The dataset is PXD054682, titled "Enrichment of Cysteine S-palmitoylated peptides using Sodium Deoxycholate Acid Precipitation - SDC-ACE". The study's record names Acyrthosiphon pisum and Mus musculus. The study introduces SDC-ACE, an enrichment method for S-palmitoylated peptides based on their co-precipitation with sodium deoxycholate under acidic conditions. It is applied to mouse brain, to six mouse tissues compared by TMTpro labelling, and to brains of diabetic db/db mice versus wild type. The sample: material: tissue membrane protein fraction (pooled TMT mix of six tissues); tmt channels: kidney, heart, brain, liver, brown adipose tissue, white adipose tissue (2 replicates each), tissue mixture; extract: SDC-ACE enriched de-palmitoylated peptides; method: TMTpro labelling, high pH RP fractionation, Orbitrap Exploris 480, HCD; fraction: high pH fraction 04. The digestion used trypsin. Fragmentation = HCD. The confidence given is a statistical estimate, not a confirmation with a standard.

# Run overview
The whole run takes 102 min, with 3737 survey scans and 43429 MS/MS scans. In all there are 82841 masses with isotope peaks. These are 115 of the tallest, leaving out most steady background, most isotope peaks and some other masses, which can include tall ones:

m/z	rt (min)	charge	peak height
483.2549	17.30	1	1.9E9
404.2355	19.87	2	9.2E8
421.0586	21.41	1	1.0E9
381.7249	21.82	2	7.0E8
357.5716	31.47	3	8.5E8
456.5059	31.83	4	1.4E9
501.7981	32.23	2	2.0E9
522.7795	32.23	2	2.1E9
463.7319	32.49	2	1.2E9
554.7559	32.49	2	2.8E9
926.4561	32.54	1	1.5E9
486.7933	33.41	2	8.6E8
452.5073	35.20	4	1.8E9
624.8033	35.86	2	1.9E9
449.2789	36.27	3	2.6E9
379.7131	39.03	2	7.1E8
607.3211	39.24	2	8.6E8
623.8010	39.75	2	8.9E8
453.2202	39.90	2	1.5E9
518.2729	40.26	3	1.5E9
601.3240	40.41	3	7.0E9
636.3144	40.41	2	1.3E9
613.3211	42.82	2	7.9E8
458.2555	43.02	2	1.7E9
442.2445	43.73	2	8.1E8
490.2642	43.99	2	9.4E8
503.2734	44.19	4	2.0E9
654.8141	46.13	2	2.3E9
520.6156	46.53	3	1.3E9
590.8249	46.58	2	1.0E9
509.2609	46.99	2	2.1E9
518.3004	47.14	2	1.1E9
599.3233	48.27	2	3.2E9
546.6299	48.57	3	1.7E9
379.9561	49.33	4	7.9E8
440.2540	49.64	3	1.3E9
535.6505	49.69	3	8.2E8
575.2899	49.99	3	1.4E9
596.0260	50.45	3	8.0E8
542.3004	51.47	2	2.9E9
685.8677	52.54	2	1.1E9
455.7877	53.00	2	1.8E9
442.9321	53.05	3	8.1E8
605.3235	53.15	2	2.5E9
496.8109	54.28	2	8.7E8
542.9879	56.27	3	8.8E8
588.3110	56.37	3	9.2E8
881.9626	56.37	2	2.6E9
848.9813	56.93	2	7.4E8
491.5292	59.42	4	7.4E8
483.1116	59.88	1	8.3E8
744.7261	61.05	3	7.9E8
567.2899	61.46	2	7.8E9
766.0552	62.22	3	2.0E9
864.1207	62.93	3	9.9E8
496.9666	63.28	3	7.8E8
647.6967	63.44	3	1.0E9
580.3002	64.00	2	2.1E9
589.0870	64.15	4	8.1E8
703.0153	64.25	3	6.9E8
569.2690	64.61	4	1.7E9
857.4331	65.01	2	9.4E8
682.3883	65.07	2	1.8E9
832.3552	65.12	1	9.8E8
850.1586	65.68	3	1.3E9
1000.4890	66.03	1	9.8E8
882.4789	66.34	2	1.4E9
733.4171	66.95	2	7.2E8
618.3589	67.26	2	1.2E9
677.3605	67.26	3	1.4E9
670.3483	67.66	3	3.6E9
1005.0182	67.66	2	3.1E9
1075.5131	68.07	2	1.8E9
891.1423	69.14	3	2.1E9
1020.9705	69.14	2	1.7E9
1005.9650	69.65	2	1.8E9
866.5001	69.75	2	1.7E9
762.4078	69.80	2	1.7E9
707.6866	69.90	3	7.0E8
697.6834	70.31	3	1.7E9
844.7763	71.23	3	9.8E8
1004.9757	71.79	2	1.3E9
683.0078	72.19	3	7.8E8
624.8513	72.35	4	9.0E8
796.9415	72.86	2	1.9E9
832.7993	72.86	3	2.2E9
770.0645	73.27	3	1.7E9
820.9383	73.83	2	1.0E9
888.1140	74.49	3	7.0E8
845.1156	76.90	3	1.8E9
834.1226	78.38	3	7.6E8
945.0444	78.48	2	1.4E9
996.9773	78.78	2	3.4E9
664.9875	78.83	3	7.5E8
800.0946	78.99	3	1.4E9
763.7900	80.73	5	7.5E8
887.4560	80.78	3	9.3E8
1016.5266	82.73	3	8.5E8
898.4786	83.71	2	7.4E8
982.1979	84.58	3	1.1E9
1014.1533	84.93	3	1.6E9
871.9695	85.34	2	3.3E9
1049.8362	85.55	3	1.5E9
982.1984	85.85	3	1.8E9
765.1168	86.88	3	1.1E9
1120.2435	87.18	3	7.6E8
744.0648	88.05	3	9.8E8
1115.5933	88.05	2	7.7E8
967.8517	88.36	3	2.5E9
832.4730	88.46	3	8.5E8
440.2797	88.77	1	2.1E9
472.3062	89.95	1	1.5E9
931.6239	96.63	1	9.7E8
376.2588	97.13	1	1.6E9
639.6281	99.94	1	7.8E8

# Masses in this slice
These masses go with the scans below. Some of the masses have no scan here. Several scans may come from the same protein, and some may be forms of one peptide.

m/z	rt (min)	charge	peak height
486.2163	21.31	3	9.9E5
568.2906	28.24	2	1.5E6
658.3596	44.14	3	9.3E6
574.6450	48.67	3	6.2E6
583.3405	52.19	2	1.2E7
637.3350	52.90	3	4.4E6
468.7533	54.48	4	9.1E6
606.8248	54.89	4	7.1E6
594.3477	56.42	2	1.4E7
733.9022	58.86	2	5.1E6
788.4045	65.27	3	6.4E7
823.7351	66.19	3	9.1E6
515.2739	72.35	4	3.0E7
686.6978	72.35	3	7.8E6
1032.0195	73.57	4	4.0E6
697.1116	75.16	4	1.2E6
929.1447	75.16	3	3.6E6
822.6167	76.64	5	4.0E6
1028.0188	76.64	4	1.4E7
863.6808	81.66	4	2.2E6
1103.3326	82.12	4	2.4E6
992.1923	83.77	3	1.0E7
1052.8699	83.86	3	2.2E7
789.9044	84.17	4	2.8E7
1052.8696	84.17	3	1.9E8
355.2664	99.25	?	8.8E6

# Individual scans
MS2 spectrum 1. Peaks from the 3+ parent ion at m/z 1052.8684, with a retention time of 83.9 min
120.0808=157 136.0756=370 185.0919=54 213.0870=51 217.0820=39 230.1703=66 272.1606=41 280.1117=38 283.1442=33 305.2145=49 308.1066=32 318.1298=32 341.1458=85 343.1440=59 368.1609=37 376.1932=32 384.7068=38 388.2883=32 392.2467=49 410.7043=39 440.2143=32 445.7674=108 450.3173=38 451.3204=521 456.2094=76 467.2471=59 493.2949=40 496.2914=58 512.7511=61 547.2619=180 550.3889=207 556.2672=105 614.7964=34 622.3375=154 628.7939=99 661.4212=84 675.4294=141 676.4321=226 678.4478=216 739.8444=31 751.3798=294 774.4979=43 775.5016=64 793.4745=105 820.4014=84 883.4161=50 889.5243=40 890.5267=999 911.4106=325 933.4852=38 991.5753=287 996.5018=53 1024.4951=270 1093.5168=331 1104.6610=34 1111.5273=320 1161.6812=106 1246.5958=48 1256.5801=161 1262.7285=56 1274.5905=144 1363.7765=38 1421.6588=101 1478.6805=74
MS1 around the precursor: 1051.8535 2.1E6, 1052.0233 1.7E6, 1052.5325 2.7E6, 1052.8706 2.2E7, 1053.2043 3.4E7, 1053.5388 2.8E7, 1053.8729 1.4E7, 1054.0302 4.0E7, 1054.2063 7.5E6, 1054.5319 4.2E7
Ions assigned: y1 +K(tmtpro) = 451.3204; y2 +V = 550.3889; y3 +Q = 678.4478; y4 +D = 793.4745; y5 +P = 890.5267; y5++ = 445.7674; y6 +T = 991.5753; y6++ = 496.2914; y7 +L = 1104.6610; y8 +G = 1161.6812; y9 +T = 1262.7285; y10 +T = 1363.7765; b1 +(tmtpro)-S = 392.2467; b2 +T = 493.2949; b3 +E = 622.3375; b4 +E = 751.3798; b5 +C(cam) = 911.4106; b6 +L = 1024.4951; b7 +S = 1111.5273; b8 +Y = 1274.5905; b9 +F = 1421.6588; b10 +G = 1478.6805; y3-NH3 = 661.4212; b7-H2O = 1093.5168; b8-H2O = 1256.5801; a5 = 883.4161; a6 = 996.5018; a8 = 1246.5958; PD-CO internal = 185.0919; PD internal = 213.0870; SE internal = 217.0820; TGL internal = 272.1606; SET internal = 318.1298; PDQ internal = 341.1458; YFG internal = 368.1609; PDQV internal = 440.2143; F immonium = 120.0808; Y immonium = 136.0756; intact tag = 305.2145
Call: (tmtpro)-STEEC(cam)LSYFGVSETTGLTPDQVK(tmtpro) (near certain)
From: Sarcoplasmic/endoplasmic reticulum calcium ATPase 1 (Atp2a1, Q8R429)

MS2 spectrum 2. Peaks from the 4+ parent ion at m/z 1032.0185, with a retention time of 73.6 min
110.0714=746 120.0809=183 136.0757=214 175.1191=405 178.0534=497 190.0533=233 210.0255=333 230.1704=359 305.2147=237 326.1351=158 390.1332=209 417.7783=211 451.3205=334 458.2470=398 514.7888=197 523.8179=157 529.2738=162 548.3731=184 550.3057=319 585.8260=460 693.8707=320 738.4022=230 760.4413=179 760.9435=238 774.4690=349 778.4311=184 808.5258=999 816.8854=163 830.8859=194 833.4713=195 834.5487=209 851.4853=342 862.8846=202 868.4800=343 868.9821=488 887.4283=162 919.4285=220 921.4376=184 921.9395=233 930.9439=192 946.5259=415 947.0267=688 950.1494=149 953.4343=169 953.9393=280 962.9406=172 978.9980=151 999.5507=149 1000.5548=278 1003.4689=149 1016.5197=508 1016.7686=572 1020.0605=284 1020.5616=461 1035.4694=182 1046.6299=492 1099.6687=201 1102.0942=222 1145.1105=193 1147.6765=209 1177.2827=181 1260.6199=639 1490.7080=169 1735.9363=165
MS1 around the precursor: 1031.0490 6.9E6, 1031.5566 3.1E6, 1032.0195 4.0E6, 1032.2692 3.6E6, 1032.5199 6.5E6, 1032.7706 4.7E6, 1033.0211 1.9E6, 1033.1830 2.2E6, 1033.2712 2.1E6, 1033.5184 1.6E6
Ions assigned: y1 +R = 175.1191; y4 +QVK(tmtpro) = 834.5487; y4++ = 417.7783; y6 +PD = 1046.6299; y6++ = 523.8179; y7 +T = 1147.6765; y11++ = 760.4413; y13++ +SE = 868.4800; y15++ +GV = 946.5259; y16++ +F = 1020.0605; y18++ +SY = 1145.1105; b1 +(ac)-M(ox) = 190.0533; b3 +EA = 390.1332; b3-CH4SO = 326.1351; b14-H2O++ = 953.4343; b15-NH3++ = 1035.4694; H immonium = 110.0714; F immonium = 120.0809; Y immonium = 136.0757; intact tag = 305.2147; y11++ isotope = 760.9435; y13++ isotope = 868.9821; y15++ isotope = 947.0267; b14-H2O++ isotope = 953.9393; y16++ isotope = 1020.5616
Call: (ac)-M(ox)EAAHSK(tmtpro)STEEC(cam)LSYFGVSETTGLTPDQVK(tmtpro)R (very likely)
From: Sarcoplasmic/endoplasmic reticulum calcium ATPase 1 (Atp2a1, Q8R429)

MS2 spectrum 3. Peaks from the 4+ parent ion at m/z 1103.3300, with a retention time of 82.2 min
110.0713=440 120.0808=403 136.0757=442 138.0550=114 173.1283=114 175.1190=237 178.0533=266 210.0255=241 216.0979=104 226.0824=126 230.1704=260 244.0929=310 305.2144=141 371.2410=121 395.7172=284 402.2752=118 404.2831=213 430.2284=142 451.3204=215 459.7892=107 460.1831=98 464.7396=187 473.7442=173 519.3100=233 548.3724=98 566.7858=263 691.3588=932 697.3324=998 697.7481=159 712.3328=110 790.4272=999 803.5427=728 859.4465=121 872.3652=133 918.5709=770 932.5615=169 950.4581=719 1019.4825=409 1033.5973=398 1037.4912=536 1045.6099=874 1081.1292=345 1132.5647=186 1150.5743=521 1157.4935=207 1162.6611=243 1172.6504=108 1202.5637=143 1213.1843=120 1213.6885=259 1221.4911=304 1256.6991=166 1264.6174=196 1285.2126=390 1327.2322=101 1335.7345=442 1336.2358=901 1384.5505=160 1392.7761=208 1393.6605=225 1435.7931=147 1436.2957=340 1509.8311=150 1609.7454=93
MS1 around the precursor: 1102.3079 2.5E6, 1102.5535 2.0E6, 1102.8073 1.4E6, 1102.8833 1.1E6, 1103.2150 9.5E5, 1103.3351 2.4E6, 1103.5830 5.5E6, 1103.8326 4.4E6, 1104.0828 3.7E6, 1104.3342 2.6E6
Ions assigned: y1 +R = 175.1190; y3 +PV = 371.2410; y4 +K(tmtpro) = 803.5427; y4++ = 402.2752; y5 +D = 918.5709; y5++ = 459.7892; y6 +N(deam) = 1033.5973; y11++ = 932.5615; y13++ +PE = 1045.6099; y14++ +A = 1081.1292; y15++ +Y = 1162.6611; y16++ +T = 1213.1843; y17++ +S = 1256.6991; y18++ +G = 1285.2126; y19++ +T = 1335.7345; y21++ +SI = 1435.7931; b1 +(tmtpro)-V = 404.2831; b2 +D = 519.3100; b4 +GD = 691.3588; b5 +V = 790.4272; b6 +C(cam) = 950.4581; b7 +S = 1037.4912; b8 +L = 1150.5743; b9 +N = 1264.6174; b10 +E = 1393.6605; y19-NH3++ = 1327.2322; b7-H2O = 1019.4825; b8-H2O = 1132.5647; b12-H2O = 1609.7454; NE-CO internal = 216.0979; NE-H2O internal = 226.0824; NE internal = 244.0929; F immonium = 120.0808; Y immonium = 136.0757; intact tag = 305.2144; y16++ isotope = 1213.6885; y19++ isotope = 1336.2358; y21++ isotope = 1436.2957
Call: (tmtpro)-VDGDVC(cam)SLNEFSITGSTYAPEGEVLK(tmtpro)N(deam)DK(tmtpro)PVR (near certain)
From: Sarcoplasmic/endoplasmic reticulum calcium ATPase 1 (Atp2a1, Q8R429)

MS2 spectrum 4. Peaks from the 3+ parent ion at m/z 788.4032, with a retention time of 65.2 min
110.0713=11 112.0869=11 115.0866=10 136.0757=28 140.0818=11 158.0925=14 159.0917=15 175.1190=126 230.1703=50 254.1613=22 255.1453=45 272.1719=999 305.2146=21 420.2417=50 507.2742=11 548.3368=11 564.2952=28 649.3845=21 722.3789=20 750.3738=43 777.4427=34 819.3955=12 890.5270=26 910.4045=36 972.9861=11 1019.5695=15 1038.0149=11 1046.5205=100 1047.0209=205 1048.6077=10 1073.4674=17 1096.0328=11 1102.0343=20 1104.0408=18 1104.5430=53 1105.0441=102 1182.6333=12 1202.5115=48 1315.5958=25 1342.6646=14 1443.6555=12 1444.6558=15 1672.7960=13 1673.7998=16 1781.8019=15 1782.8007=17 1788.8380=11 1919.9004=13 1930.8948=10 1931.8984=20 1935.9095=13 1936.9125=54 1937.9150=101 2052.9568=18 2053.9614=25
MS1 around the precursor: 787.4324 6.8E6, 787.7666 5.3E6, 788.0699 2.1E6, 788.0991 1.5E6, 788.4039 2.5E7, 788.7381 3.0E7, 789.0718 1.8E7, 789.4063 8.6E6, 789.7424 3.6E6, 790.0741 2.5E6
Ions assigned: y1 +R = 175.1190; y2 +P = 272.1719; y6 = 1048.6077; b1 +(tmtpro)-D = 420.2417; b2 +S = 507.2742; b3 +G = 564.2952; b4 +W = 750.3738; b5 +C(cam) = 910.4045; b6 +Y = 1073.4674; b7 +E = 1202.5115; b8 +I = 1315.5958; b9 +Q = 1443.6555; b12++ +TK(tmtpro)D = 1046.5205; y1-NH3 = 158.0925; y2-H2O = 254.1613; y2-NH3 = 255.1453; b12-NH3++ = 1038.0149; a4 = 722.3789; K(tmtpro)D internal = 548.3368; TK(tmtpro)D internal = 649.3845; QTK(tmtpro)D internal = 777.4427; R-NH3 immonium = 112.0869; Y immonium = 136.0757; W immonium = 159.0917; intact tag = 305.2146; b12++ isotope = 1047.0209; b9 isotope = 1444.6558
Call: (tmtpro)-DSGWC(cam)YEIQTK(tmtpro)DPR (near certain)
From: Carbonic anhydrase 4 (Ca4, Q64444)

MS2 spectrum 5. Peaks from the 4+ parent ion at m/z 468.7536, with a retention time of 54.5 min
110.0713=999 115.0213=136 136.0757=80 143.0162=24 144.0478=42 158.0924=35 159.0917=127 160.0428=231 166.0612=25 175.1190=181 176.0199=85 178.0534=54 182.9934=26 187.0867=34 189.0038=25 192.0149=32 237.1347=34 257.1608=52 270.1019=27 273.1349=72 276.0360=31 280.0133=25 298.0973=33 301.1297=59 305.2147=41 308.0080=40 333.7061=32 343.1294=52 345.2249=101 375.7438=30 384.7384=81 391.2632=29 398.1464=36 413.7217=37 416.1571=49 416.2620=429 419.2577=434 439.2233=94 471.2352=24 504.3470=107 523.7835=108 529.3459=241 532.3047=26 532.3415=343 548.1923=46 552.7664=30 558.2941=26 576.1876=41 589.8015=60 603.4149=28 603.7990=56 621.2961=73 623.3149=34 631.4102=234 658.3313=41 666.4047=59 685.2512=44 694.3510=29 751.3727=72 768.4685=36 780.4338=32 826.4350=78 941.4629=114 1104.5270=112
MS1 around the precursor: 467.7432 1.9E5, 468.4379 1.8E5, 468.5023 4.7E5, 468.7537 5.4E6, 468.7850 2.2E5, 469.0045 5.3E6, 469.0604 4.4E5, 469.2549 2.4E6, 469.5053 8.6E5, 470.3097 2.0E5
Ions assigned: y1 +R = 175.1190; y3 +AV = 345.2249; y4 +A = 416.2620; y5 +L = 529.3459; y6 +H = 666.4047; y6++ = 333.7061; y7 +C(cam) = 826.4350; y7++ = 413.7217; y8 +D = 941.4629; y8++ = 471.2352; y9 +Y = 1104.5270; y9++ = 552.7664; y10++ +H = 621.2961; b1 +(tmtpro)-N = 419.2577; b2 +I = 532.3415; b3 +V = 631.4102; b4 +H = 768.4685; b4++ = 384.7384; b6++ +YD = 523.7835; b7++ +C(cam) = 603.7990; y1-NH3 = 158.0924; y2-NH3 = 257.1608; a1 = 391.2632; a2 = 504.3470; a3 = 603.4149; VH internal = 237.1347; C(cam)H-CO internal = 270.1019; HY-CO internal = 273.1349; C(cam)H internal = 298.0973; HY internal = 301.1297; HYD internal = 416.1571; HYDC(cam) internal = 576.1876; H immonium = 110.0713; Y immonium = 136.0757; intact tag = 305.2147
Call: (tmtpro)-NIVHYDC(cam)HLAAVR (near certain)
From: E3 ubiquitin-protein ligase UBR4 (Ubr4, A2AN08)

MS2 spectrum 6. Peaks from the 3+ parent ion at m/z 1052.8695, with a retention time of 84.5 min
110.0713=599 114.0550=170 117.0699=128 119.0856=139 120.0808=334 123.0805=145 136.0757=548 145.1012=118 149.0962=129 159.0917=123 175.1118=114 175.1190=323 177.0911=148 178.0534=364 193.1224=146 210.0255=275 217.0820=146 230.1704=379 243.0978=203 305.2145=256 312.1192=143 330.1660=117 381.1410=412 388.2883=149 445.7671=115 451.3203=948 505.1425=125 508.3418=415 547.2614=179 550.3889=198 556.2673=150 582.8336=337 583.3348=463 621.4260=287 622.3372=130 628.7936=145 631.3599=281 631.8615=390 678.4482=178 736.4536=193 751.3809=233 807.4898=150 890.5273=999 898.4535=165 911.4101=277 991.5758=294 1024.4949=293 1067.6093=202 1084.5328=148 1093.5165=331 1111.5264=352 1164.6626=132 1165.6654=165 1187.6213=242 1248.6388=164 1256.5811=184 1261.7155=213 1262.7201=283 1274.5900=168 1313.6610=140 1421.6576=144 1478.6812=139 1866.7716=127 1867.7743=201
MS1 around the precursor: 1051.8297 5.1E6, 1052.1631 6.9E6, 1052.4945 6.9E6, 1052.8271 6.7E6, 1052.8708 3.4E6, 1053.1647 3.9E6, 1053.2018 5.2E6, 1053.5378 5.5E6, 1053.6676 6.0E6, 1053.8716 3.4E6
The same precursor as scan 1. The peaks in common include that scan's b10, y1, y2, y3, y5, y5++, y6 and y9.
Ions assigned: y1 +K(tmtpro) = 451.3203; y2 +V = 550.3889; y3 +Q = 678.4482; y5 +PD = 890.5273; y5++ = 445.7671; y6 +T = 991.5758; y9 +TGL = 1262.7201; y9++ = 631.8615; b3 +(tmtpro)-STE = 622.3372; b4 +E = 751.3809; b5 +C(cam) = 911.4101; b6 +L = 1024.4949; b7 +S = 1111.5264; b8 +Y = 1274.5900; b9 +F = 1421.6576; b10 +G = 1478.6812; b7-H2O = 1093.5165; b8-H2O = 1256.5811; SE internal = 217.0820; F immonium = 120.0808; Y immonium = 136.0757; intact tag = 305.2145
Call: (tmtpro)-STEEC(cam)LSYFGVSETTGLTPDQVK(tmtpro) (near certain)
From: Sarcoplasmic/endoplasmic reticulum calcium ATPase 1 (Atp2a1, Q8R429)

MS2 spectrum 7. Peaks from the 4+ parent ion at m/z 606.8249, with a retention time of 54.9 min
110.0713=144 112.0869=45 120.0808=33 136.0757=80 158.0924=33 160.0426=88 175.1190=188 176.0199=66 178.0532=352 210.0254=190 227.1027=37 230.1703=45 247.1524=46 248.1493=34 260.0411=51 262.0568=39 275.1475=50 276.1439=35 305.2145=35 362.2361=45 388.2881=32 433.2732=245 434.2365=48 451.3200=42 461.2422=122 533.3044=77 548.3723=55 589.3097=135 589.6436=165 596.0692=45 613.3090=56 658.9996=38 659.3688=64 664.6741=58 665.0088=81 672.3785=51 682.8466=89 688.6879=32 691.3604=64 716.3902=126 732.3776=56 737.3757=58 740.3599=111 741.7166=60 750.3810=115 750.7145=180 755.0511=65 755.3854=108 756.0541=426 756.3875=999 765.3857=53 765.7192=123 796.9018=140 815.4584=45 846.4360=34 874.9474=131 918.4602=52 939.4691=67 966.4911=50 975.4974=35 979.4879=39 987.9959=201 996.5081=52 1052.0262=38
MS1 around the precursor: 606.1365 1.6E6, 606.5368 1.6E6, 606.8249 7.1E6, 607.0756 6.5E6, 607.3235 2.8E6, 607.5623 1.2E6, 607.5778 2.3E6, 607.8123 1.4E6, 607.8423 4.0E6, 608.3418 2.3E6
Ions assigned: y1 +R = 175.1190; y4 +GTT = 434.2365; y5 +V = 533.3044; y10++ = 613.3090; y11++ +R = 691.3604; y11+++ = 461.2422; y15+++ = 589.3097; y17++ +PE = 996.5081; y17+++ = 664.6741; b1 +(tmtpro)-G = 362.2361; b2 +A = 433.2732; b4 +PE = 659.3688; b5 +G = 716.3902; b6 +V = 815.4584; b11++ = 737.3757; y1-NH3 = 158.0924; y6-NH3 = 672.3785; y11-NH3++ = 682.8466; y12-NH3++ = 740.3599; y13-NH3++ = 796.9018; y14-NH3++ = 846.4360; y15-NH3++ = 874.9474; y16-NH3++ = 939.4691; y17-NH3++ = 987.9959; R-NH3 immonium = 112.0869; Y immonium = 136.0757; intact tag = 305.2145; y15+++ isotope = 589.6436; y17+++ isotope = 665.0088
Call: (tmtpro)-GAPEGVIDRC(cam)NYVRVGTTR (near certain)
From: Sarcoplasmic/endoplasmic reticulum calcium ATPase 1 (Atp2a1, Q8R429)

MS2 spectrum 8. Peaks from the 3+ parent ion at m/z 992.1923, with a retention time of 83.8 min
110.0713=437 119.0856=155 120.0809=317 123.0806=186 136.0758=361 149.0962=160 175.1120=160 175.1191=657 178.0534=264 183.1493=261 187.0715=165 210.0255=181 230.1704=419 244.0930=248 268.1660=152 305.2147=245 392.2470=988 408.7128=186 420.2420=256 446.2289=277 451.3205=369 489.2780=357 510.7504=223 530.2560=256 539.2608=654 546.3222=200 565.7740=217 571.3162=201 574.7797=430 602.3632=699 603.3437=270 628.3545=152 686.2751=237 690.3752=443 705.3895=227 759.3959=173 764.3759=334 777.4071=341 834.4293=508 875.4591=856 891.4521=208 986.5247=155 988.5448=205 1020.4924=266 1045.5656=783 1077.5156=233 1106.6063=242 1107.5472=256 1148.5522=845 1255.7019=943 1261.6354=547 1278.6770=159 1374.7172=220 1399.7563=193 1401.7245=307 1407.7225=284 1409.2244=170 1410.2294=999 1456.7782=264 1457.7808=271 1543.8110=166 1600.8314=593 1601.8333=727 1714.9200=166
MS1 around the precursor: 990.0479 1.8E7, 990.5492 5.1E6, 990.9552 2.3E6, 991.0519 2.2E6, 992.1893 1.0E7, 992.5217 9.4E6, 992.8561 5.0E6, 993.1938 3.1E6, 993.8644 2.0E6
Ions assigned: y1 +R = 175.1191; y5 = 489.2780; y6 +I = 602.3632; y9 +GTD = 875.4591; y10 +L = 988.5448; y11 +G = 1045.5656; y13 +PL = 1255.7019; y13++ = 628.3545; y15 +GS = 1399.7563; y16 +G = 1456.7782; y17 +S = 1543.8110; y18 +G = 1600.8314; b1 +(tmtpro)-S = 392.2470; b3 +PG = 546.3222; b4 +G = 603.3437; b5 +S = 690.3752; b6 +S = 777.4071; b7 +G = 834.4293; b8 +G = 891.4521; b9 +E = 1020.4924; b10 +G = 1077.5156; b11 +A = 1148.5522; b12 +L = 1261.6354; b13 +I = 1374.7172; y12-NH3++ = 571.3162; b6-H2O = 759.3959; GE internal = 187.0715; GGE internal = 244.0930; PLG internal = 268.1660; intact tag = 305.2147; y16 isotope = 1457.7808; y18 isotope = 1601.8333
Call: (tmtpro)-SPGGSSGGEGALIGSGGSPLGLGTDIGGSIR (very likely)
From: Fatty-acid amide hydrolase 1 (Faah, O08914)

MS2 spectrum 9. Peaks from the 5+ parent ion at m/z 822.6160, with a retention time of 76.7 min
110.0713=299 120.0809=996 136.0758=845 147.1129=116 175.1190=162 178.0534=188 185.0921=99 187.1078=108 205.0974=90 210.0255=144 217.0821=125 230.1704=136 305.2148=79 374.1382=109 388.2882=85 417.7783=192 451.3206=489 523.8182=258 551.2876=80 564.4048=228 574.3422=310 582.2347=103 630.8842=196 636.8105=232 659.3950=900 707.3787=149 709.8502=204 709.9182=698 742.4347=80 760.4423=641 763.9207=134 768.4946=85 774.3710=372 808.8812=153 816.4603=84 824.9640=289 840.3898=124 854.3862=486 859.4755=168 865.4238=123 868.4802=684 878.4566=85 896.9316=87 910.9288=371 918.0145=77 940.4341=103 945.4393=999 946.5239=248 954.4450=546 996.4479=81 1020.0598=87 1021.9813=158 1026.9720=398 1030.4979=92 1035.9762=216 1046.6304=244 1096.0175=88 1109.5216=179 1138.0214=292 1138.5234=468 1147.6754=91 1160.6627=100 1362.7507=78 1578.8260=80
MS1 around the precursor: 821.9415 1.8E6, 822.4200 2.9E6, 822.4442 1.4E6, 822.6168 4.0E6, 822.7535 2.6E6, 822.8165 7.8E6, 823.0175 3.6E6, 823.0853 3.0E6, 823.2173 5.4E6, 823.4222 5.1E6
Against scan 2, this peptide measures about 16.00 Da lighter. Shared peaks include scan 2's y4++, y6, y6++, y7, y11++, y13++, y15++ and y16++. Moved by the same mass: that scan's b3 to 374.1382.
Ions assigned: y1 +R = 175.1190; y4++ +QVK(tmtpro) = 417.7783; y6 +PD = 1046.6304; y6++ = 523.8182; y7 +T = 1147.6754; y7++ = 574.3422; y8++ +L = 630.8842; y9++ +G = 659.3950; y10++ +T = 709.9182; y11++ +T = 760.4423; y12++ +E = 824.9640; y13++ +S = 868.4802; y14++ +V = 918.0145; y15++ +G = 946.5239; y16++ +F = 1020.0598; b3 +(ac)-MEA = 374.1382; b5 +AH = 582.2347; b7++ +SK(tmtpro) = 551.2876; b10++ +STE = 709.8502; b11++ +E = 774.3710; b12++ +C(cam) = 854.3862; b13++ +L = 910.9288; b14++ +S = 954.4450; b15++ +Y = 1035.9762; b17++ +FG = 1138.0214; y13-H2O++ = 859.4755; b9-NH3++ = 636.8105; b14-H2O++ = 945.4393; b15-H2O++ = 1026.9720; VS internal = 187.1078; FG internal = 205.0974; SE internal = 217.0821; H immonium = 110.0713; F immonium = 120.0809; Y immonium = 136.0758; intact tag = 305.2148; b17++ isotope = 1138.5234
Call: (ac)-MEAAHSK(tmtpro)STEEC(cam)LSYFGVSETTGLTPDQVK(tmtpro)R (near certain)
From: Sarcoplasmic/endoplasmic reticulum calcium ATPase 1 (Atp2a1, Q8R429)

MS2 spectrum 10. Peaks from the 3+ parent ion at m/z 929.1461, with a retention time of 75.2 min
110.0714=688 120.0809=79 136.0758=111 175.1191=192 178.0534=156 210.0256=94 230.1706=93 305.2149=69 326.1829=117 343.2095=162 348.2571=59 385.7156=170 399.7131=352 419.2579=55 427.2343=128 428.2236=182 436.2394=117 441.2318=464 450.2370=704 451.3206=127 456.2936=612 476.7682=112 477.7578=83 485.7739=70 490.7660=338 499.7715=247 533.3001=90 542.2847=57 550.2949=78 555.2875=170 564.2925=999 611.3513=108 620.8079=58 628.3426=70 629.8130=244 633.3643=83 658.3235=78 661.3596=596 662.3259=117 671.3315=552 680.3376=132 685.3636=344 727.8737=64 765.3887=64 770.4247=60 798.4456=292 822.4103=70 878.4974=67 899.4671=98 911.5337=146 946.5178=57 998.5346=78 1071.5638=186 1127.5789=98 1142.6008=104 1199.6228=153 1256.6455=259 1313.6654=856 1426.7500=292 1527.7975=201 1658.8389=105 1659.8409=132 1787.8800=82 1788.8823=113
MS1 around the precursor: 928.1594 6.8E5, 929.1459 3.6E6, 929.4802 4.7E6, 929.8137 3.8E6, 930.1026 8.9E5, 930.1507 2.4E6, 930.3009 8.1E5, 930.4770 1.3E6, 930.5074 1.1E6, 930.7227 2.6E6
Ions assigned: y1 +R = 175.1191; y3 +PA = 343.2095; y4 +L = 456.2936; y6 +GD = 628.3426; y7 +G = 685.3636; y8 +I = 798.4456; y9 +I = 911.5337; y10 +C(cam) = 1071.5638; y11 +A = 1142.6008; y12 +G = 1199.6228; y13 +G = 1256.6455; y14 +G = 1313.6654; y15 +L = 1426.7500; y16 +T = 1527.7975; y17 +M = 1658.8389; y18 +E = 1787.8800; b1 +(tmtpro)-N = 419.2579; b2 +N = 533.3001; b3 +Q = 661.3596; b4++ +H = 399.7131; b5 +T = 899.4671; b5++ = 450.2370; b6 +V = 998.5346; b6++ = 499.7715; b7 +E = 1127.5789; b7++ = 564.2925; b8++ +M = 629.8130; b9++ +T = 680.3376; b11++ +LG = 765.3887; b13++ +GG = 822.4103; y3-NH3 = 326.1829; b5-H2O++ = 441.2318; b6-H2O++ = 490.7660; b7-H2O++ = 555.2875; b8-H2O++ = 620.8079; b9-H2O++ = 671.3315; b10-H2O++ = 727.8737; a3 = 633.3643; H immonium = 110.0714; intact tag = 305.2149; y17 isotope = 1659.8409; y18 isotope = 1788.8823
Call: (tmtpro)-NNQHTVEMTLGGGAC(cam)IIGGDLPAR (very likely)
From: Carbonic anhydrase 4 (Ca4, Q64444)

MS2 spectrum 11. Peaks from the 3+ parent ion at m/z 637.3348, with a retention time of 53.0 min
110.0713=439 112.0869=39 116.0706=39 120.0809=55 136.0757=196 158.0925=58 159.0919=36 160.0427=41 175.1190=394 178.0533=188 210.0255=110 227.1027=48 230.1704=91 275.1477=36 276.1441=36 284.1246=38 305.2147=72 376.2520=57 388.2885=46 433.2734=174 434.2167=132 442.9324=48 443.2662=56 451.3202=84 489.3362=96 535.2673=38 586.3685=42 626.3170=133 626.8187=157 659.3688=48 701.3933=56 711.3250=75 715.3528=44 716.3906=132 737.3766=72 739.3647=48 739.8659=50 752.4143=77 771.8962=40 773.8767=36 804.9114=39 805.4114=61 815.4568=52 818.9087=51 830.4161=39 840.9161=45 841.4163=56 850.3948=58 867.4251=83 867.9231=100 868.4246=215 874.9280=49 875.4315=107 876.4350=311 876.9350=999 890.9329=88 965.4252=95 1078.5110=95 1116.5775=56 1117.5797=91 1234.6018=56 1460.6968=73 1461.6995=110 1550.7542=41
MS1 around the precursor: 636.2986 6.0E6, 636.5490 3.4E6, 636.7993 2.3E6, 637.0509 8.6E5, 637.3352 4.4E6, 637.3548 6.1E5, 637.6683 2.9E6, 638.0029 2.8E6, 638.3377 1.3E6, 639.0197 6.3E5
Compared with scan 7, this peptide measures about 514.29 Da lighter. Shared peaks include scan 7's b2, b4, b5, b6, b11++ and y1. Moved by the same mass, divided by the ion's charge: that scan's y11++ to 434.2167 (y6++ here), y17++ to 739.3647 (y12++ here).
Ions assigned: y1 +R = 175.1190; y5 = 711.3250; y6 +R = 867.4251; y6++ = 434.2167; y10++ = 626.3170; y12++ +PE = 739.3647; b2 +(tmtpro)-GA = 433.2734; b4 +PE = 659.3688; b5 +G = 716.3906; b6 +V = 815.4568; b11++ = 737.3766; b12++ +Y = 818.9087; y1-NH3 = 158.0925; y6-NH3 = 850.3948; y7-NH3 = 965.4252; y8-NH3 = 1078.5110; y10-NH3 = 1234.6018; y12-NH3 = 1460.6968; PEG internal = 284.1246; R-NH3 immonium = 112.0869; Y immonium = 136.0757; intact tag = 305.2147; y10++ isotope = 626.8187; y12++ isotope = 739.8659; y12-NH3 isotope = 1461.6995
Call: (tmtpro)-GAPEGVIDRC(cam)NYVR (near certain)
From: Sarcoplasmic/endoplasmic reticulum calcium ATPase 1 (Atp2a1, Q8R429)

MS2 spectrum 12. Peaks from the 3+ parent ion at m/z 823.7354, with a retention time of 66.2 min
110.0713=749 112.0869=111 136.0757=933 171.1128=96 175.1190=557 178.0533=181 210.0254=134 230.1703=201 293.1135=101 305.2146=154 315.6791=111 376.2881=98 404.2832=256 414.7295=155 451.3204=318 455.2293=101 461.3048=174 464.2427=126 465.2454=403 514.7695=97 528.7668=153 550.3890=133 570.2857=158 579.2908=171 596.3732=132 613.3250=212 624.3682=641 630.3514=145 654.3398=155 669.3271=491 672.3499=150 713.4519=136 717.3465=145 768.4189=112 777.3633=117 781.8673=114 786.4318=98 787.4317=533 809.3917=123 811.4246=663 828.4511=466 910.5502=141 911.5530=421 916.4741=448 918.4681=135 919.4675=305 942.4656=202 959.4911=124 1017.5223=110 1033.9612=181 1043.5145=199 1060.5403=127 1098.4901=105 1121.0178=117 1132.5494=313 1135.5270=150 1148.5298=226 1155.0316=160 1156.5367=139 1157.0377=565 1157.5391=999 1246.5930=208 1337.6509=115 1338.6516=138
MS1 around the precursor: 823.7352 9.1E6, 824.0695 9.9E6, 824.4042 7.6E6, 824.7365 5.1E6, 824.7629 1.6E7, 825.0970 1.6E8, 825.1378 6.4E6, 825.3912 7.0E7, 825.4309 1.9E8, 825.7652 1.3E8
Ions assigned: y1 +R = 175.1190; y5 = 630.3514; y5++ = 315.6791; y7 +PT = 828.4511; y7++ = 414.7295; y8 +M = 959.4911; y9 +T = 1060.5403; y11 +NY = 1337.6509; y11++ = 669.3271; y13++ +TD = 777.3633; b1 +(tmtpro)-V = 404.2832; b2 +G = 461.3048; b3 +Y = 624.3682; b4 +Y = 787.4317; b5 +E = 916.4741; b6 +T = 1017.5223; b7 +D = 1132.5494; b8 +N = 1246.5930; y5-NH3 = 613.3250; y7-NH3 = 811.4246; y8-NH3 = 942.4656; y9-NH3 = 1043.5145; a1 = 376.2881; a3 = 596.3732; YE internal = 293.1135; PTPAMR internal = 654.3398; R-NH3 immonium = 112.0869; Y immonium = 136.0757; intact tag = 305.2146; y11 isotope = 1338.6516
Call: (tmtpro)-VGYYETDNYTMPTPAMRR (near certain)
From: Fatty-acid amide hydrolase 1 (Faah, O08914)

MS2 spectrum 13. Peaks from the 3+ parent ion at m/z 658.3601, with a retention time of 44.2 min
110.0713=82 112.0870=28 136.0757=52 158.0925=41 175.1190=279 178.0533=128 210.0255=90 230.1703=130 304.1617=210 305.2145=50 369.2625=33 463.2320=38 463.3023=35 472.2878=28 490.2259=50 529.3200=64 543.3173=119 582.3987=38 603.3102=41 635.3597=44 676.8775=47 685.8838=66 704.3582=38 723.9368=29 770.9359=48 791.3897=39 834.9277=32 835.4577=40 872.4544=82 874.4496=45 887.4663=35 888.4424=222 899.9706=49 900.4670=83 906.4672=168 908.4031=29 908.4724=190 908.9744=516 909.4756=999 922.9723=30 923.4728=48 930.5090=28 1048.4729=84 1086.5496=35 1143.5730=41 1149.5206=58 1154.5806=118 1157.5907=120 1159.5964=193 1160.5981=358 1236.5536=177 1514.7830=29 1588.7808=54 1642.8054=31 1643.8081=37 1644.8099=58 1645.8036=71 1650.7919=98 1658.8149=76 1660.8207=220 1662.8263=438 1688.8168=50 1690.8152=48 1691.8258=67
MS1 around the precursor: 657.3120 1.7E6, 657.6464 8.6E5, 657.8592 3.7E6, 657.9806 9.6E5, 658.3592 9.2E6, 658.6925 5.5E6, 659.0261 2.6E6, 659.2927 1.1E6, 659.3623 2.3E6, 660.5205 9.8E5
Ions assigned: y1 +R = 175.1190; y2 +E = 304.1617; y4 +GE = 490.2259; y5 +L = 603.3102; y6 +T = 704.3582; y7 +S = 791.3897; y8 +P = 888.4424; y9 +C(cam) = 1048.4729; y10 +T = 1149.5206; y11 +S = 1236.5536; b1++ +(tmtpro)-K(tmtpro) = 369.2625; b3++ +ST = 463.3023; b4++ +C(cam) = 543.3173; b6++ +PS = 635.3597; b7++ +T = 685.8838; b9++ +LG = 770.9359; b10++ +E = 835.4577; b11++ +E = 899.9706; y1-NH3 = 158.0925; b7-H2O++ = 676.8775; R-NH3 immonium = 112.0870; intact tag = 305.2145; b11++ isotope = 900.4670
Call: (tmtpro)-K(tmtpro)STC(cam)PSTLGEER (near certain)
From: Probable thioesterase PNKD (Pnkd, Q69ZP3)

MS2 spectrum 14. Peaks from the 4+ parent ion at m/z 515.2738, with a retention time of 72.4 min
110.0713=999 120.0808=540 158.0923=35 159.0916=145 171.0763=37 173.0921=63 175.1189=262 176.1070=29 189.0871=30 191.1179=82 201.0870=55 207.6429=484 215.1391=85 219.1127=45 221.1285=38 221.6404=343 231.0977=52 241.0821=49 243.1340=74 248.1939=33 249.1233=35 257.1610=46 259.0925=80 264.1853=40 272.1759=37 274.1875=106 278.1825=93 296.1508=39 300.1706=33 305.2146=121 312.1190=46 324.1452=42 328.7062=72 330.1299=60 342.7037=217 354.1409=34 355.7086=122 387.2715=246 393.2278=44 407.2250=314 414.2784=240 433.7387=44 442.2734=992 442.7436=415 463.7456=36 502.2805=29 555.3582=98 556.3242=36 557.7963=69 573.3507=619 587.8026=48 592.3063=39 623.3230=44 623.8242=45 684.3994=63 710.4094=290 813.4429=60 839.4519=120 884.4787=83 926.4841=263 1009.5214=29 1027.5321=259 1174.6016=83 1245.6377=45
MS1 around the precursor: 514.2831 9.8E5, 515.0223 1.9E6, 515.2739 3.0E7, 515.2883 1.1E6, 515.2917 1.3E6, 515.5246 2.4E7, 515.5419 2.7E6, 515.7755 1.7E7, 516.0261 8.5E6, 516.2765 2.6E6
Ions assigned: y1 +R = 175.1189; y2 +V = 274.1875; y3 +L = 387.2715; y4 +W = 573.3507; y5 +H = 710.4094; y5++ = 355.7086; y6 +E = 839.4519; y7 +S = 926.4841; y7++ = 463.7456; y8 +T = 1027.5321; y9 +F = 1174.6016; y9++ = 587.8026; y10 +A = 1245.6377; y10++ = 623.3230; b1 +(tmtpro)-H = 442.2734; b1++ = 221.6404; b2 +L = 555.3582; b2++ = 278.1825; b3 +E = 684.3994; b3++ = 342.7037; b4 +E = 813.4429; b4++ = 407.2250; b5 +A = 884.4787; b5++ = 442.7436; y1-NH3 = 158.0923; y2-NH3 = 257.1610; y4-NH3 = 556.3242; y8-H2O = 1009.5214; b5-H2O++ = 433.7387; b7-H2O++ = 557.7963; a1 = 414.2784; TS-H2O internal = 171.0763; EA-CO internal = 173.0921; TS internal = 189.0871; AF-CO internal = 191.1179; EA internal = 201.0870; LE-CO internal = 215.1391; AF internal = 219.1127; FT-CO internal = 221.1285; EE-CO internal = 231.0977; EE-H2O internal = 241.0821; LE internal = 243.1340; FT internal = 249.1233; EE internal = 259.0925; WL-CO internal = 272.1759; HW-CO internal = 296.1508; WL internal = 300.1706; EEA-H2O internal = 312.1190; HW internal = 324.1452; EEA internal = 330.1299; SEH internal = 354.1409; H immonium = 110.0713; F immonium = 120.0808; W immonium = 159.0916; intact tag = 305.2146; y10++ isotope = 623.8242
Call: (tmtpro)-HLEEAFTSEHWLVR (near certain)
From: Dolichyl-diphosphooligosaccharide--protein glycosyltransferase subunit STT3B (Stt3b, Q3TDQ1)

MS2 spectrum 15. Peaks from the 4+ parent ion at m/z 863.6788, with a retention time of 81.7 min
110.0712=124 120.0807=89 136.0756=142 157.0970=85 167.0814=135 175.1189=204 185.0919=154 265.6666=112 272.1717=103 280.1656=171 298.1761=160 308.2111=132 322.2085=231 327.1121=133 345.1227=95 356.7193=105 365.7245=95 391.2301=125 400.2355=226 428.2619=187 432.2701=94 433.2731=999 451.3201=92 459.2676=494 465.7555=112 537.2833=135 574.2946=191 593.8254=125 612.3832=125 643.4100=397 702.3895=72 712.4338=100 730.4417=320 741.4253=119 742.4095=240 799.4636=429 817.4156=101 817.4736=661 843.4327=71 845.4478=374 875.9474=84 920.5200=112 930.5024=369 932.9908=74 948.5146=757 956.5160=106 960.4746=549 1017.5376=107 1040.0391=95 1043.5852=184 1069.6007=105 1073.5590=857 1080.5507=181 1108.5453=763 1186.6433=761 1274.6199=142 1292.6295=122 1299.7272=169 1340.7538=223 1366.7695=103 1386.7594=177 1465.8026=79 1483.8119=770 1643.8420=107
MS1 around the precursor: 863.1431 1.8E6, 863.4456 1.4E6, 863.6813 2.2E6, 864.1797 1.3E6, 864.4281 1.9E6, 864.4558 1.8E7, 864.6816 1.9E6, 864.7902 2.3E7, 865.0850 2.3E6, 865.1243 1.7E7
Ions assigned: y1 +R = 175.1189; y4 +PVG = 428.2619; y6 +AL = 612.3832; y7 +E = 741.4253; b12++ = 875.9474; H immonium = 110.0712
Call: (tmtpro)-AQLESLIEHC(cam)HQLVDQC(cam)C(cam)NAEALPVGR (toss-up)
From: Sulfotransferase 4A1 (Sult4a1, P63046), if the peptide is right

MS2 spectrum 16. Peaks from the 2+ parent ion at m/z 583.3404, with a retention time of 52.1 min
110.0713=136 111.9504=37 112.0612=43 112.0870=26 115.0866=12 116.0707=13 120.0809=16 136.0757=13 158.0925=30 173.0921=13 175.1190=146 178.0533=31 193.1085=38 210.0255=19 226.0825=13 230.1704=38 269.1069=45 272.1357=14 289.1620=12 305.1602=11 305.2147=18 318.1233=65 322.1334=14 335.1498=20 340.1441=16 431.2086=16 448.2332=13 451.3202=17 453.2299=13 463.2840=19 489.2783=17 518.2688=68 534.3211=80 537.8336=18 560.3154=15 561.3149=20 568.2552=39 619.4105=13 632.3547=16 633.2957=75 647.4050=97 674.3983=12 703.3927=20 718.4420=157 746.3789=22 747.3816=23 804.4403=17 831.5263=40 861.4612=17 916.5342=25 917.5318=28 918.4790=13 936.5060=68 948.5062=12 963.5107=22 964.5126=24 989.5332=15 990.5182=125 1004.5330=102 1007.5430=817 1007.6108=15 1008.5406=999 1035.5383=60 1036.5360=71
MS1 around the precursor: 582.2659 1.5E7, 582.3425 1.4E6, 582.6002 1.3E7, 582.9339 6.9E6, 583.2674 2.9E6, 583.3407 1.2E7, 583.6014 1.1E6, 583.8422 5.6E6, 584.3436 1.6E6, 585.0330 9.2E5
Ions assigned: y1 +R = 175.1190; y2 +C(cam) = 335.1498; y3 +I = 448.2332; y5 +IA = 632.3547; y6 +A = 703.3927; y7 +T = 804.4403; b2 +(tmtpro)-GT = 463.2840; b3 +A = 534.3211; b4 +I = 647.4050; b5 +A = 718.4420; b6 +I = 831.5263; y1-NH3 = 158.0925; y2-NH3 = 318.1233; y3-NH3 = 431.2086; a4 = 619.4105; R-NH3 immonium = 112.0870; intact tag = 305.2147
Call: (tmtpro)-GTAIAIC(cam)R (near certain)
From: Sarcoplasmic/endoplasmic reticulum calcium ATPase 1 (Atp2a1, Q8R429)

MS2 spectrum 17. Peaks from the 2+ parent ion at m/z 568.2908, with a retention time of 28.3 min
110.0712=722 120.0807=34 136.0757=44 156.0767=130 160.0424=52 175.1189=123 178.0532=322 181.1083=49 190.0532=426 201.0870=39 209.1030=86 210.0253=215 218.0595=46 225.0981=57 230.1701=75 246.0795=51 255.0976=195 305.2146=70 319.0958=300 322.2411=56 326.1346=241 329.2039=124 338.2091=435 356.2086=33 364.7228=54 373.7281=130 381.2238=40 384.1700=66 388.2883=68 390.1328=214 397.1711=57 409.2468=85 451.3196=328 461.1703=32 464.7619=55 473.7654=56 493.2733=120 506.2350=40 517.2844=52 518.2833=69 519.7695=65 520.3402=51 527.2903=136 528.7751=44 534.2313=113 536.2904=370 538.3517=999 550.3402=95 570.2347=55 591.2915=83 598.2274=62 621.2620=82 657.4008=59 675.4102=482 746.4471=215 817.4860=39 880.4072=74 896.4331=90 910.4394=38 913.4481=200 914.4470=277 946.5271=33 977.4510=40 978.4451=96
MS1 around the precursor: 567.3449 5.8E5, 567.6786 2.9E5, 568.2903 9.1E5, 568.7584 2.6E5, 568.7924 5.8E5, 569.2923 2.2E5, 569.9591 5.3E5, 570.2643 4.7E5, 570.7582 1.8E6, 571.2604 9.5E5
Ions assigned: y1 +K(tmtpro) = 451.3196; y2 +S = 538.3517; y3 +H = 675.4102; y4 +A = 746.4471; y4++ = 373.7281; y5 +A = 817.4860; y5++ = 409.2468; y6 +E = 946.5271; y6++ = 473.7654; b1 +(ac)-M(ox) = 190.0532; b2 +E = 319.0958; b3 +A = 390.1328; b4 +A = 461.1703; b5 +H = 598.2274; y2-H2O = 520.3402; y3-H2O = 657.4008; y4-H2O++ = 364.7228; y6-H2O++ = 464.7619; b2-CH4SO = 255.0976; b3-CH4SO = 326.1346; b4-CH4SO = 397.1711; b5-CH4SO = 534.2313; b6-CH4SO = 621.2620; a5 = 570.2347; precursor-CH4SO++ = 536.2904; AH-CO internal = 181.1083; EA internal = 201.0870; AH internal = 209.1030; HS internal = 225.0981; H immonium = 110.0712; intact tag = 305.2146
Call: (ac)-M(ox)EAAHSK(tmtpro) (near certain)
From: Sarcoplasmic/endoplasmic reticulum calcium ATPase 1 (Atp2a1, Q8R429)

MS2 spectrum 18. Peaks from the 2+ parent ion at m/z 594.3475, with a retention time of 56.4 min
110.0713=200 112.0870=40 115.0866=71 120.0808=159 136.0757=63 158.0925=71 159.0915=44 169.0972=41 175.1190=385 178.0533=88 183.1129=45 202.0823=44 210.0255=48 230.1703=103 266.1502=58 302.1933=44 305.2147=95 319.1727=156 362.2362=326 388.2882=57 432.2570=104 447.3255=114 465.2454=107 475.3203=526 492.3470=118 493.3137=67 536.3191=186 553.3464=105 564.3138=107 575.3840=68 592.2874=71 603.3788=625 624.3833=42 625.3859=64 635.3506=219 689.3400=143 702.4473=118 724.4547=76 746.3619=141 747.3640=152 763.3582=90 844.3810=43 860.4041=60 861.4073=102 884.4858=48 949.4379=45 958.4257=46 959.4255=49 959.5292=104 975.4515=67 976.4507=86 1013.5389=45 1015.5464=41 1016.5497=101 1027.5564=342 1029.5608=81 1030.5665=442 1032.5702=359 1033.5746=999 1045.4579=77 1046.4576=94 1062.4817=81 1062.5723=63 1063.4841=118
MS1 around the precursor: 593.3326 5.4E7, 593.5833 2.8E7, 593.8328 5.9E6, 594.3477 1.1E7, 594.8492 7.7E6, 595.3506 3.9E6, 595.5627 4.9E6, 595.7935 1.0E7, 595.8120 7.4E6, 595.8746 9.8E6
Ions assigned: y1 +R = 175.1190; y5 = 553.3464; y6 +A = 624.3833; b1 +(tmtpro)-C(cam) = 465.2454; b2 +V = 564.3138; b3 +A = 635.3506; y1-NH3 = 158.0925; a2 = 536.3191; R-NH3 immonium = 112.0870; intact tag = 305.2147
Call: (tmtpro)-C(cam)VAPPALR (very likely)
From: Platelet glycoprotein Ib beta chain (Gp1bb, P56400)

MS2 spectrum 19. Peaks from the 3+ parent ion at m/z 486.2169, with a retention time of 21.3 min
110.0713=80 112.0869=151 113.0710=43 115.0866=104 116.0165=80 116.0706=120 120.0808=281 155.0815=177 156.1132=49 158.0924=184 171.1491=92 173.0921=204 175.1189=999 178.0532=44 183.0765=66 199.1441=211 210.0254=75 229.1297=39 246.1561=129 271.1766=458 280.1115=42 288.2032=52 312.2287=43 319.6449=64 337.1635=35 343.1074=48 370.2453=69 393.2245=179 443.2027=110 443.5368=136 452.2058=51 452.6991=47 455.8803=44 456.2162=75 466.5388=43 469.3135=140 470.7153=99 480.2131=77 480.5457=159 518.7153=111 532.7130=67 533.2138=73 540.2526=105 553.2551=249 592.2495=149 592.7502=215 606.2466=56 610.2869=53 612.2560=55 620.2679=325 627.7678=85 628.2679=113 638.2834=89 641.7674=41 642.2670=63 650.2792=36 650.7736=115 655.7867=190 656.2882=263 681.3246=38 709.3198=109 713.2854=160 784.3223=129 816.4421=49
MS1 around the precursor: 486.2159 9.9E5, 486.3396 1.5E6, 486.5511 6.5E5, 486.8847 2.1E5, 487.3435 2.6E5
Ions assigned: y1 +R = 175.1189; y2 +A = 246.1561; y3 +F = 393.2245; y4 +C(cam) = 553.2551; y5 +C(cam) = 713.2854; y6 +A = 784.3223; y7++ +R = 470.7153; y10+++ +AC(cam)R = 443.2027; b5++ = 337.1635; b7++ +AC(cam) = 452.6991; b8++ +C(cam) = 532.7130; b9++ +F = 606.2466; b10++ +A = 641.7674; y1-NH3 = 158.0924; y2-NH3 = 229.1297; y8-NH3++ = 540.2526; y9-NH3++ = 620.2679; y10-NH3++ = 655.7867; b2-H2O = 183.0765; b3-H2O = 343.1074; b5-NH3 = 656.2882; a2 = 173.0921; precursor-H2O+++ = 480.2131; precursor-NH3+++ = 480.5457; R-NH3 immonium = 112.0869; F immonium = 120.0808; y10+++ isotope = 443.5368; b8++ isotope = 533.2138; b10++ isotope = 642.2670
Call: EAC(cam)RRAC(cam)C(cam)FAR (near certain)
From: Sarcoplasmic/endoplasmic reticulum calcium ATPase 1 (Atp2a1, Q8R429)

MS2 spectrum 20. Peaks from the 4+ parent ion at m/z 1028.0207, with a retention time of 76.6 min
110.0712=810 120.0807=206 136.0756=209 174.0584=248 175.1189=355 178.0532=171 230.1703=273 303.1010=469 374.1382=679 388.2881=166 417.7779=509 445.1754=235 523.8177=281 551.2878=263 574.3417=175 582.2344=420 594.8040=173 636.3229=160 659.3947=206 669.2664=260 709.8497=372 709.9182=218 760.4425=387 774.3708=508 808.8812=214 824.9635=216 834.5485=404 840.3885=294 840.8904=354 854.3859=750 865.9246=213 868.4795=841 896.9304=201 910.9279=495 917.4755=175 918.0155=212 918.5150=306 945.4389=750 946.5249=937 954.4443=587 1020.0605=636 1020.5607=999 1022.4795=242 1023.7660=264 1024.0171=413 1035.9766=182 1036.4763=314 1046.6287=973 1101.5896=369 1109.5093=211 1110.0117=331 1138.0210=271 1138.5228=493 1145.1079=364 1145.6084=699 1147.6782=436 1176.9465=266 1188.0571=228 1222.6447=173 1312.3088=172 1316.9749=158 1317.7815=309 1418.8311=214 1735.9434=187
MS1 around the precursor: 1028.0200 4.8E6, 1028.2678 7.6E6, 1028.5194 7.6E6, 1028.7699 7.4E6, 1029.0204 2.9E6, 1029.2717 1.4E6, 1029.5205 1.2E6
Same neutral mass as scan 9, in a different charge state and at about the same time. The peaks in common include that scan's y9++, y10++, y11++, y12++, y13++, y14++, y15++ and y16++.
Ions assigned: y1 +R = 175.1189; y4 +QVK(tmtpro) = 834.5485; y4++ = 417.7779; y6 +PD = 1046.6287; y6++ = 523.8177; y7 +T = 1147.6782; y7++ = 574.3417; y9 +GL = 1317.7815; y9++ = 659.3947; y10 +T = 1418.8311; y10++ = 709.9182; y11++ +T = 760.4425; y12++ +E = 824.9635; y13 +S = 1735.9434; y13++ = 868.4795; y14++ +V = 918.0155; y15++ +G = 946.5249; y16++ +F = 1020.0605; y18++ +SY = 1145.1079; b1 +(ac)-M = 174.0584; b2 +E = 303.1010; b3 +A = 374.1382; b4 +A = 445.1754; b5 +H = 582.2344; b6 +S = 669.2664; b7++ +K(tmtpro) = 551.2878; b8++ +S = 594.8040; b10++ +TE = 709.8497; b11++ +E = 774.3708; b12++ +C(cam) = 854.3859; b13++ +L = 910.9279; b14++ +S = 954.4443; b15++ +Y = 1035.9766; b16++ +F = 1109.5093; b17++ +G = 1138.0210; b30+++ = 1312.3088; b9-H2O++ = 636.3229; b14-H2O++ = 945.4389; precursor-NH3++++ = 1023.7660; H immonium = 110.0712; F immonium = 120.0807; Y immonium = 136.0756; y14++ isotope = 918.5150; y16++ isotope = 1020.5607; precursor-NH3++++ isotope = 1024.0171; b15++ isotope = 1036.4763; b16++ isotope = 1110.0117; b17++ isotope = 1138.5228; y18++ isotope = 1145.6084
Call: (ac)-MEAAHSK(tmtpro)STEEC(cam)LSYFGVSETTGLTPDQVK(tmtpro)R (near certain)
From: Sarcoplasmic/endoplasmic reticulum calcium ATPase 1 (Atp2a1, Q8R429)

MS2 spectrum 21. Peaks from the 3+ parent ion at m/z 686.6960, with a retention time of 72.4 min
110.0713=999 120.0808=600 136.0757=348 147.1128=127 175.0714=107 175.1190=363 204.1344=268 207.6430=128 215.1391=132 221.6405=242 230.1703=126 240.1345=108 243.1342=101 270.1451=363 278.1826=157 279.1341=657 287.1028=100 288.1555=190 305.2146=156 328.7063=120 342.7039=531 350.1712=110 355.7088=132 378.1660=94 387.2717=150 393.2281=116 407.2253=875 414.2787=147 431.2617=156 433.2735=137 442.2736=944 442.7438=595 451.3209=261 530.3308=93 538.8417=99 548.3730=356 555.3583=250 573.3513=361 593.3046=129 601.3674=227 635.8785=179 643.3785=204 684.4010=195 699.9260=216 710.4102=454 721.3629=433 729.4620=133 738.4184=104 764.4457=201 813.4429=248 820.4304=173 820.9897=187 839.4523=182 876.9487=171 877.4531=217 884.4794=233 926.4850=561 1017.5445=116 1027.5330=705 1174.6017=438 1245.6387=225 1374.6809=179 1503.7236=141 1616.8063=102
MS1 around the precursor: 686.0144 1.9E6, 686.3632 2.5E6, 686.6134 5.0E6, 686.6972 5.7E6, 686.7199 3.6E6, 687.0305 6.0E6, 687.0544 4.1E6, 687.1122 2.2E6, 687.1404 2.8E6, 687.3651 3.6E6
The same neutral mass as scan 14, in a different charge state and at about the same time. Shared peaks include that scan's y4, y5, y5++, y6, y7, y8, y9 and y10.
Ions assigned: y1 +R = 175.1190; y3 +LV = 387.2717; y4 +W = 573.3513; y5 +H = 710.4102; y5++ = 355.7088; y6 +E = 839.4523; y7 +S = 926.4850; y8 +T = 1027.5330; y9 +F = 1174.6017; y10 +A = 1245.6387; y11 +E = 1374.6809; y12 +E = 1503.7236; y13 +L = 1616.8063; b1 +(tmtpro)-H = 442.2736; b1++ = 221.6405; b2 +L = 555.3583; b2++ = 278.1826; b3 +E = 684.4010; b3++ = 342.7039; b4 +E = 813.4429; b4++ = 407.2253; b5 +A = 884.4794; b5++ = 442.7438; a1 = 414.2787; LE-CO internal = 215.1391; LE internal = 243.1342; H immonium = 110.0713; F immonium = 120.0808; intact tag = 305.2146
Call: (tmtpro)-HLEEAFTSEHWLVR (near certain)
From: Dolichyl-diphosphooligosaccharide--protein glycosyltransferase subunit STT3B (Stt3b, Q3TDQ1)

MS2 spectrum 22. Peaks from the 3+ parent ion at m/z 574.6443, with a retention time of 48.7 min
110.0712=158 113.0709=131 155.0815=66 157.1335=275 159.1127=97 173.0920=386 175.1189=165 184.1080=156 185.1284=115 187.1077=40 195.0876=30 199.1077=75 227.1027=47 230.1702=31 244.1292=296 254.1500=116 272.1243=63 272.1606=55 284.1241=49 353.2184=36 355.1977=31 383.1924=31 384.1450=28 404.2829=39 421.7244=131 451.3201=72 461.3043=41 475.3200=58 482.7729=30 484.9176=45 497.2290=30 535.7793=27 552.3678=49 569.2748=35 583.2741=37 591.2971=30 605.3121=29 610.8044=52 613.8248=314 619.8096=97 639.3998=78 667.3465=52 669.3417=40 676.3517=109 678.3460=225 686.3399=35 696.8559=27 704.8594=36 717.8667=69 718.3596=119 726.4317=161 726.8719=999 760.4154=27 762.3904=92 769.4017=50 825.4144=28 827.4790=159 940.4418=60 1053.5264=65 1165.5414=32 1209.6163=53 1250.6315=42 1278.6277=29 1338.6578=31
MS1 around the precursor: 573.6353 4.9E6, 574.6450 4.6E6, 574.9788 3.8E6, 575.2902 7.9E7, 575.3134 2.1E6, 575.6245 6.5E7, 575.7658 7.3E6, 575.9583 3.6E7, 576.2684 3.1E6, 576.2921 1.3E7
Ions assigned: y1 +K(tmtpro) = 451.3201; y2 +T = 552.3678; y3 +S = 639.3998; y4 +S = 726.4317; y5 +T = 827.4790; y6++ +H = 482.7729; y8++ +C(cam)G = 591.2971; y9++ +G = 619.8096; y10++ +L = 676.3517; y12++ +SV = 769.4017; b2 +AL = 185.1284; b3 +S = 272.1606; y9-H2O++ = 610.8044; y10-H2O++ = 667.3465; b3-H2O = 254.1500; b4-H2O = 353.2184; a2 = 157.1335; H immonium = 110.0712
Call: ALSVLGC(cam)GHTSSTK(tmtpro) (near certain)
From: E3 ubiquitin-protein ligase UBR4 (Ubr4, A2AN08)

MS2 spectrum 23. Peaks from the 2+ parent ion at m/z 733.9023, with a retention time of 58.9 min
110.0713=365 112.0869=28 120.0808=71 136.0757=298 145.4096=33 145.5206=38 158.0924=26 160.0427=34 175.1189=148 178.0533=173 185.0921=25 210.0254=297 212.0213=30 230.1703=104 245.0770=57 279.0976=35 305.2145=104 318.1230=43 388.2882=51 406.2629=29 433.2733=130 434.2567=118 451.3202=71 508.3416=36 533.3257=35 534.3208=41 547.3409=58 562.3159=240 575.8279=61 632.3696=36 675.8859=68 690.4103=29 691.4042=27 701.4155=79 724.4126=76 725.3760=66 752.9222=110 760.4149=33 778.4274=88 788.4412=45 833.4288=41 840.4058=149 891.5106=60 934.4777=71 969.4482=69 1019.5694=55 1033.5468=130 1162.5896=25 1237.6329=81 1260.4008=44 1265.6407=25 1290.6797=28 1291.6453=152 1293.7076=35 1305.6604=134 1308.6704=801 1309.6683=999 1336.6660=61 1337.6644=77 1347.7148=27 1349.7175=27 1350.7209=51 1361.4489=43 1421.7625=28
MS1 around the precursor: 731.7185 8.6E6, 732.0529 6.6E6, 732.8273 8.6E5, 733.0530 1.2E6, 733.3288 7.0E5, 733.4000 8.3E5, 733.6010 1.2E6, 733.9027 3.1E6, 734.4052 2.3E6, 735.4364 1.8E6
Ions assigned: y1 +R = 175.1189; y7 = 833.4288; y8 +T = 934.4777; y9 +V = 1033.5468; b1 +(tmtpro)-E = 434.2567; b2 +V = 533.3257; b5 +TGS = 778.4274; b6 +I = 891.5106; b7 +Q = 1019.5694; y1-NH3 = 158.0924; y2-NH3 = 318.1230; b5-H2O = 760.4149; a1 = 406.2629; R-NH3 immonium = 112.0869; intact tag = 305.2145
Call: (tmtpro)-EVTGSIQLC(cam)R (very likely)
From: Sarcoplasmic/endoplasmic reticulum calcium ATPase 1 (Atp2a1, Q8R429)

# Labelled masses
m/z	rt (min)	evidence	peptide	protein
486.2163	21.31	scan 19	EAC(cam)RRAC(cam)C(cam)FAR	Atp2a1
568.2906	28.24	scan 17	(ac)-M(ox)EAAHSK(tmtpro)	Atp2a1
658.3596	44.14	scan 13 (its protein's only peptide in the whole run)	(tmtpro)-K(tmtpro)STC(cam)PSTLGEER	Pnkd (rests on one peptide)
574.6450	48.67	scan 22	ALSVLGC(cam)GHTSSTK(tmtpro)	Ubr4
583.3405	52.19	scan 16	(tmtpro)-GTAIAIC(cam)R	Atp2a1
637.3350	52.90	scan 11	(tmtpro)-GAPEGVIDRC(cam)NYVR	Atp2a1
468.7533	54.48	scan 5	(tmtpro)-NIVHYDC(cam)HLAAVR	Ubr4
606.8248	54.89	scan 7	(tmtpro)-GAPEGVIDRC(cam)NYVRVGTTR	Atp2a1
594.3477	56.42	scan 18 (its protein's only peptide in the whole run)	(tmtpro)-C(cam)VAPPALR	Gp1bb (rests on one peptide)
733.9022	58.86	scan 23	(tmtpro)-EVTGSIQLC(cam)R	Atp2a1
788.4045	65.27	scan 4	(tmtpro)-DSGWC(cam)YEIQTK(tmtpro)DPR	Ca4
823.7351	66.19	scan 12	(tmtpro)-VGYYETDNYTMPTPAMRR	Faah
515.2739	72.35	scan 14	(tmtpro)-HLEEAFTSEHWLVR	Stt3b
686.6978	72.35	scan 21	(tmtpro)-HLEEAFTSEHWLVR	Stt3b
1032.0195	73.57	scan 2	(ac)-M(ox)EAAHSK(tmtpro)STEEC(cam)LSYFGVSETTGLTPDQVK(tmtpro)R	Atp2a1
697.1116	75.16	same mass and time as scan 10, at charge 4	(tmtpro)-NNQHTVEMTLGGGAC(cam)IIGGDLPAR	Ca4
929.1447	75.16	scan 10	(tmtpro)-NNQHTVEMTLGGGAC(cam)IIGGDLPAR	Ca4
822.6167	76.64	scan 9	(ac)-MEAAHSK(tmtpro)STEEC(cam)LSYFGVSETTGLTPDQVK(tmtpro)R	Atp2a1
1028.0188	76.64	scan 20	(ac)-MEAAHSK(tmtpro)STEEC(cam)LSYFGVSETTGLTPDQVK(tmtpro)R	Atp2a1
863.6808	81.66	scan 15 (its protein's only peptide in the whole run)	(tmtpro)-AQLESLIEHC(cam)HQLVDQC(cam)C(cam)NAEALPVGR (uncertain)	Sult4a1, if the peptide is right (rests on one peptide)
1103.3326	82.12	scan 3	(tmtpro)-VDGDVC(cam)SLNEFSITGSTYAPEGEVLK(tmtpro)N(deam)DK(tmtpro)PVR	Atp2a1
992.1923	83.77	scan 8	(tmtpro)-SPGGSSGGEGALIGSGGSPLGLGTDIGGSIR	Faah
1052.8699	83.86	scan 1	(tmtpro)-STEEC(cam)LSYFGVSETTGLTPDQVK(tmtpro)	Atp2a1
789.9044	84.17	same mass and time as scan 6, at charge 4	(tmtpro)-STEEC(cam)LSYFGVSETTGLTPDQVK(tmtpro)	Atp2a1
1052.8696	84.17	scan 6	(tmtpro)-STEEC(cam)LSYFGVSETTGLTPDQVK(tmtpro)	Atp2a1
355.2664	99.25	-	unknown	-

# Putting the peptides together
- Scans 1, 2, 3, 6, 7, 9, 11, 16, 17, 19, 20 and 23: 9 peptides of Sarcoplasmic/endoplasmic reticulum calcium ATPase 1 (Atp2a1, Q8R429). These scans cover residues 1-31, 372-403, 516-534, 606-615, 630-637 and 668-678 of its 994 residues.
- Scans 4 and 10: 2 peptides of Carbonic anhydrase 4 (Ca4, Q64444). These scans cover residues 19-32 and 84-107 of its 305 residues.
- Scans 5 and 22: 2 peptides of E3 ubiquitin-protein ligase UBR4 (Ubr4, A2AN08). These scans cover residues 3855-3868 and 4881-4893 of its 5180 residues.
- Scans 8 and 12: 2 peptides of Fatty-acid amide hydrolase 1 (Faah, O08914). These scans cover residues 213-243 and 327-344 of its 579 residues.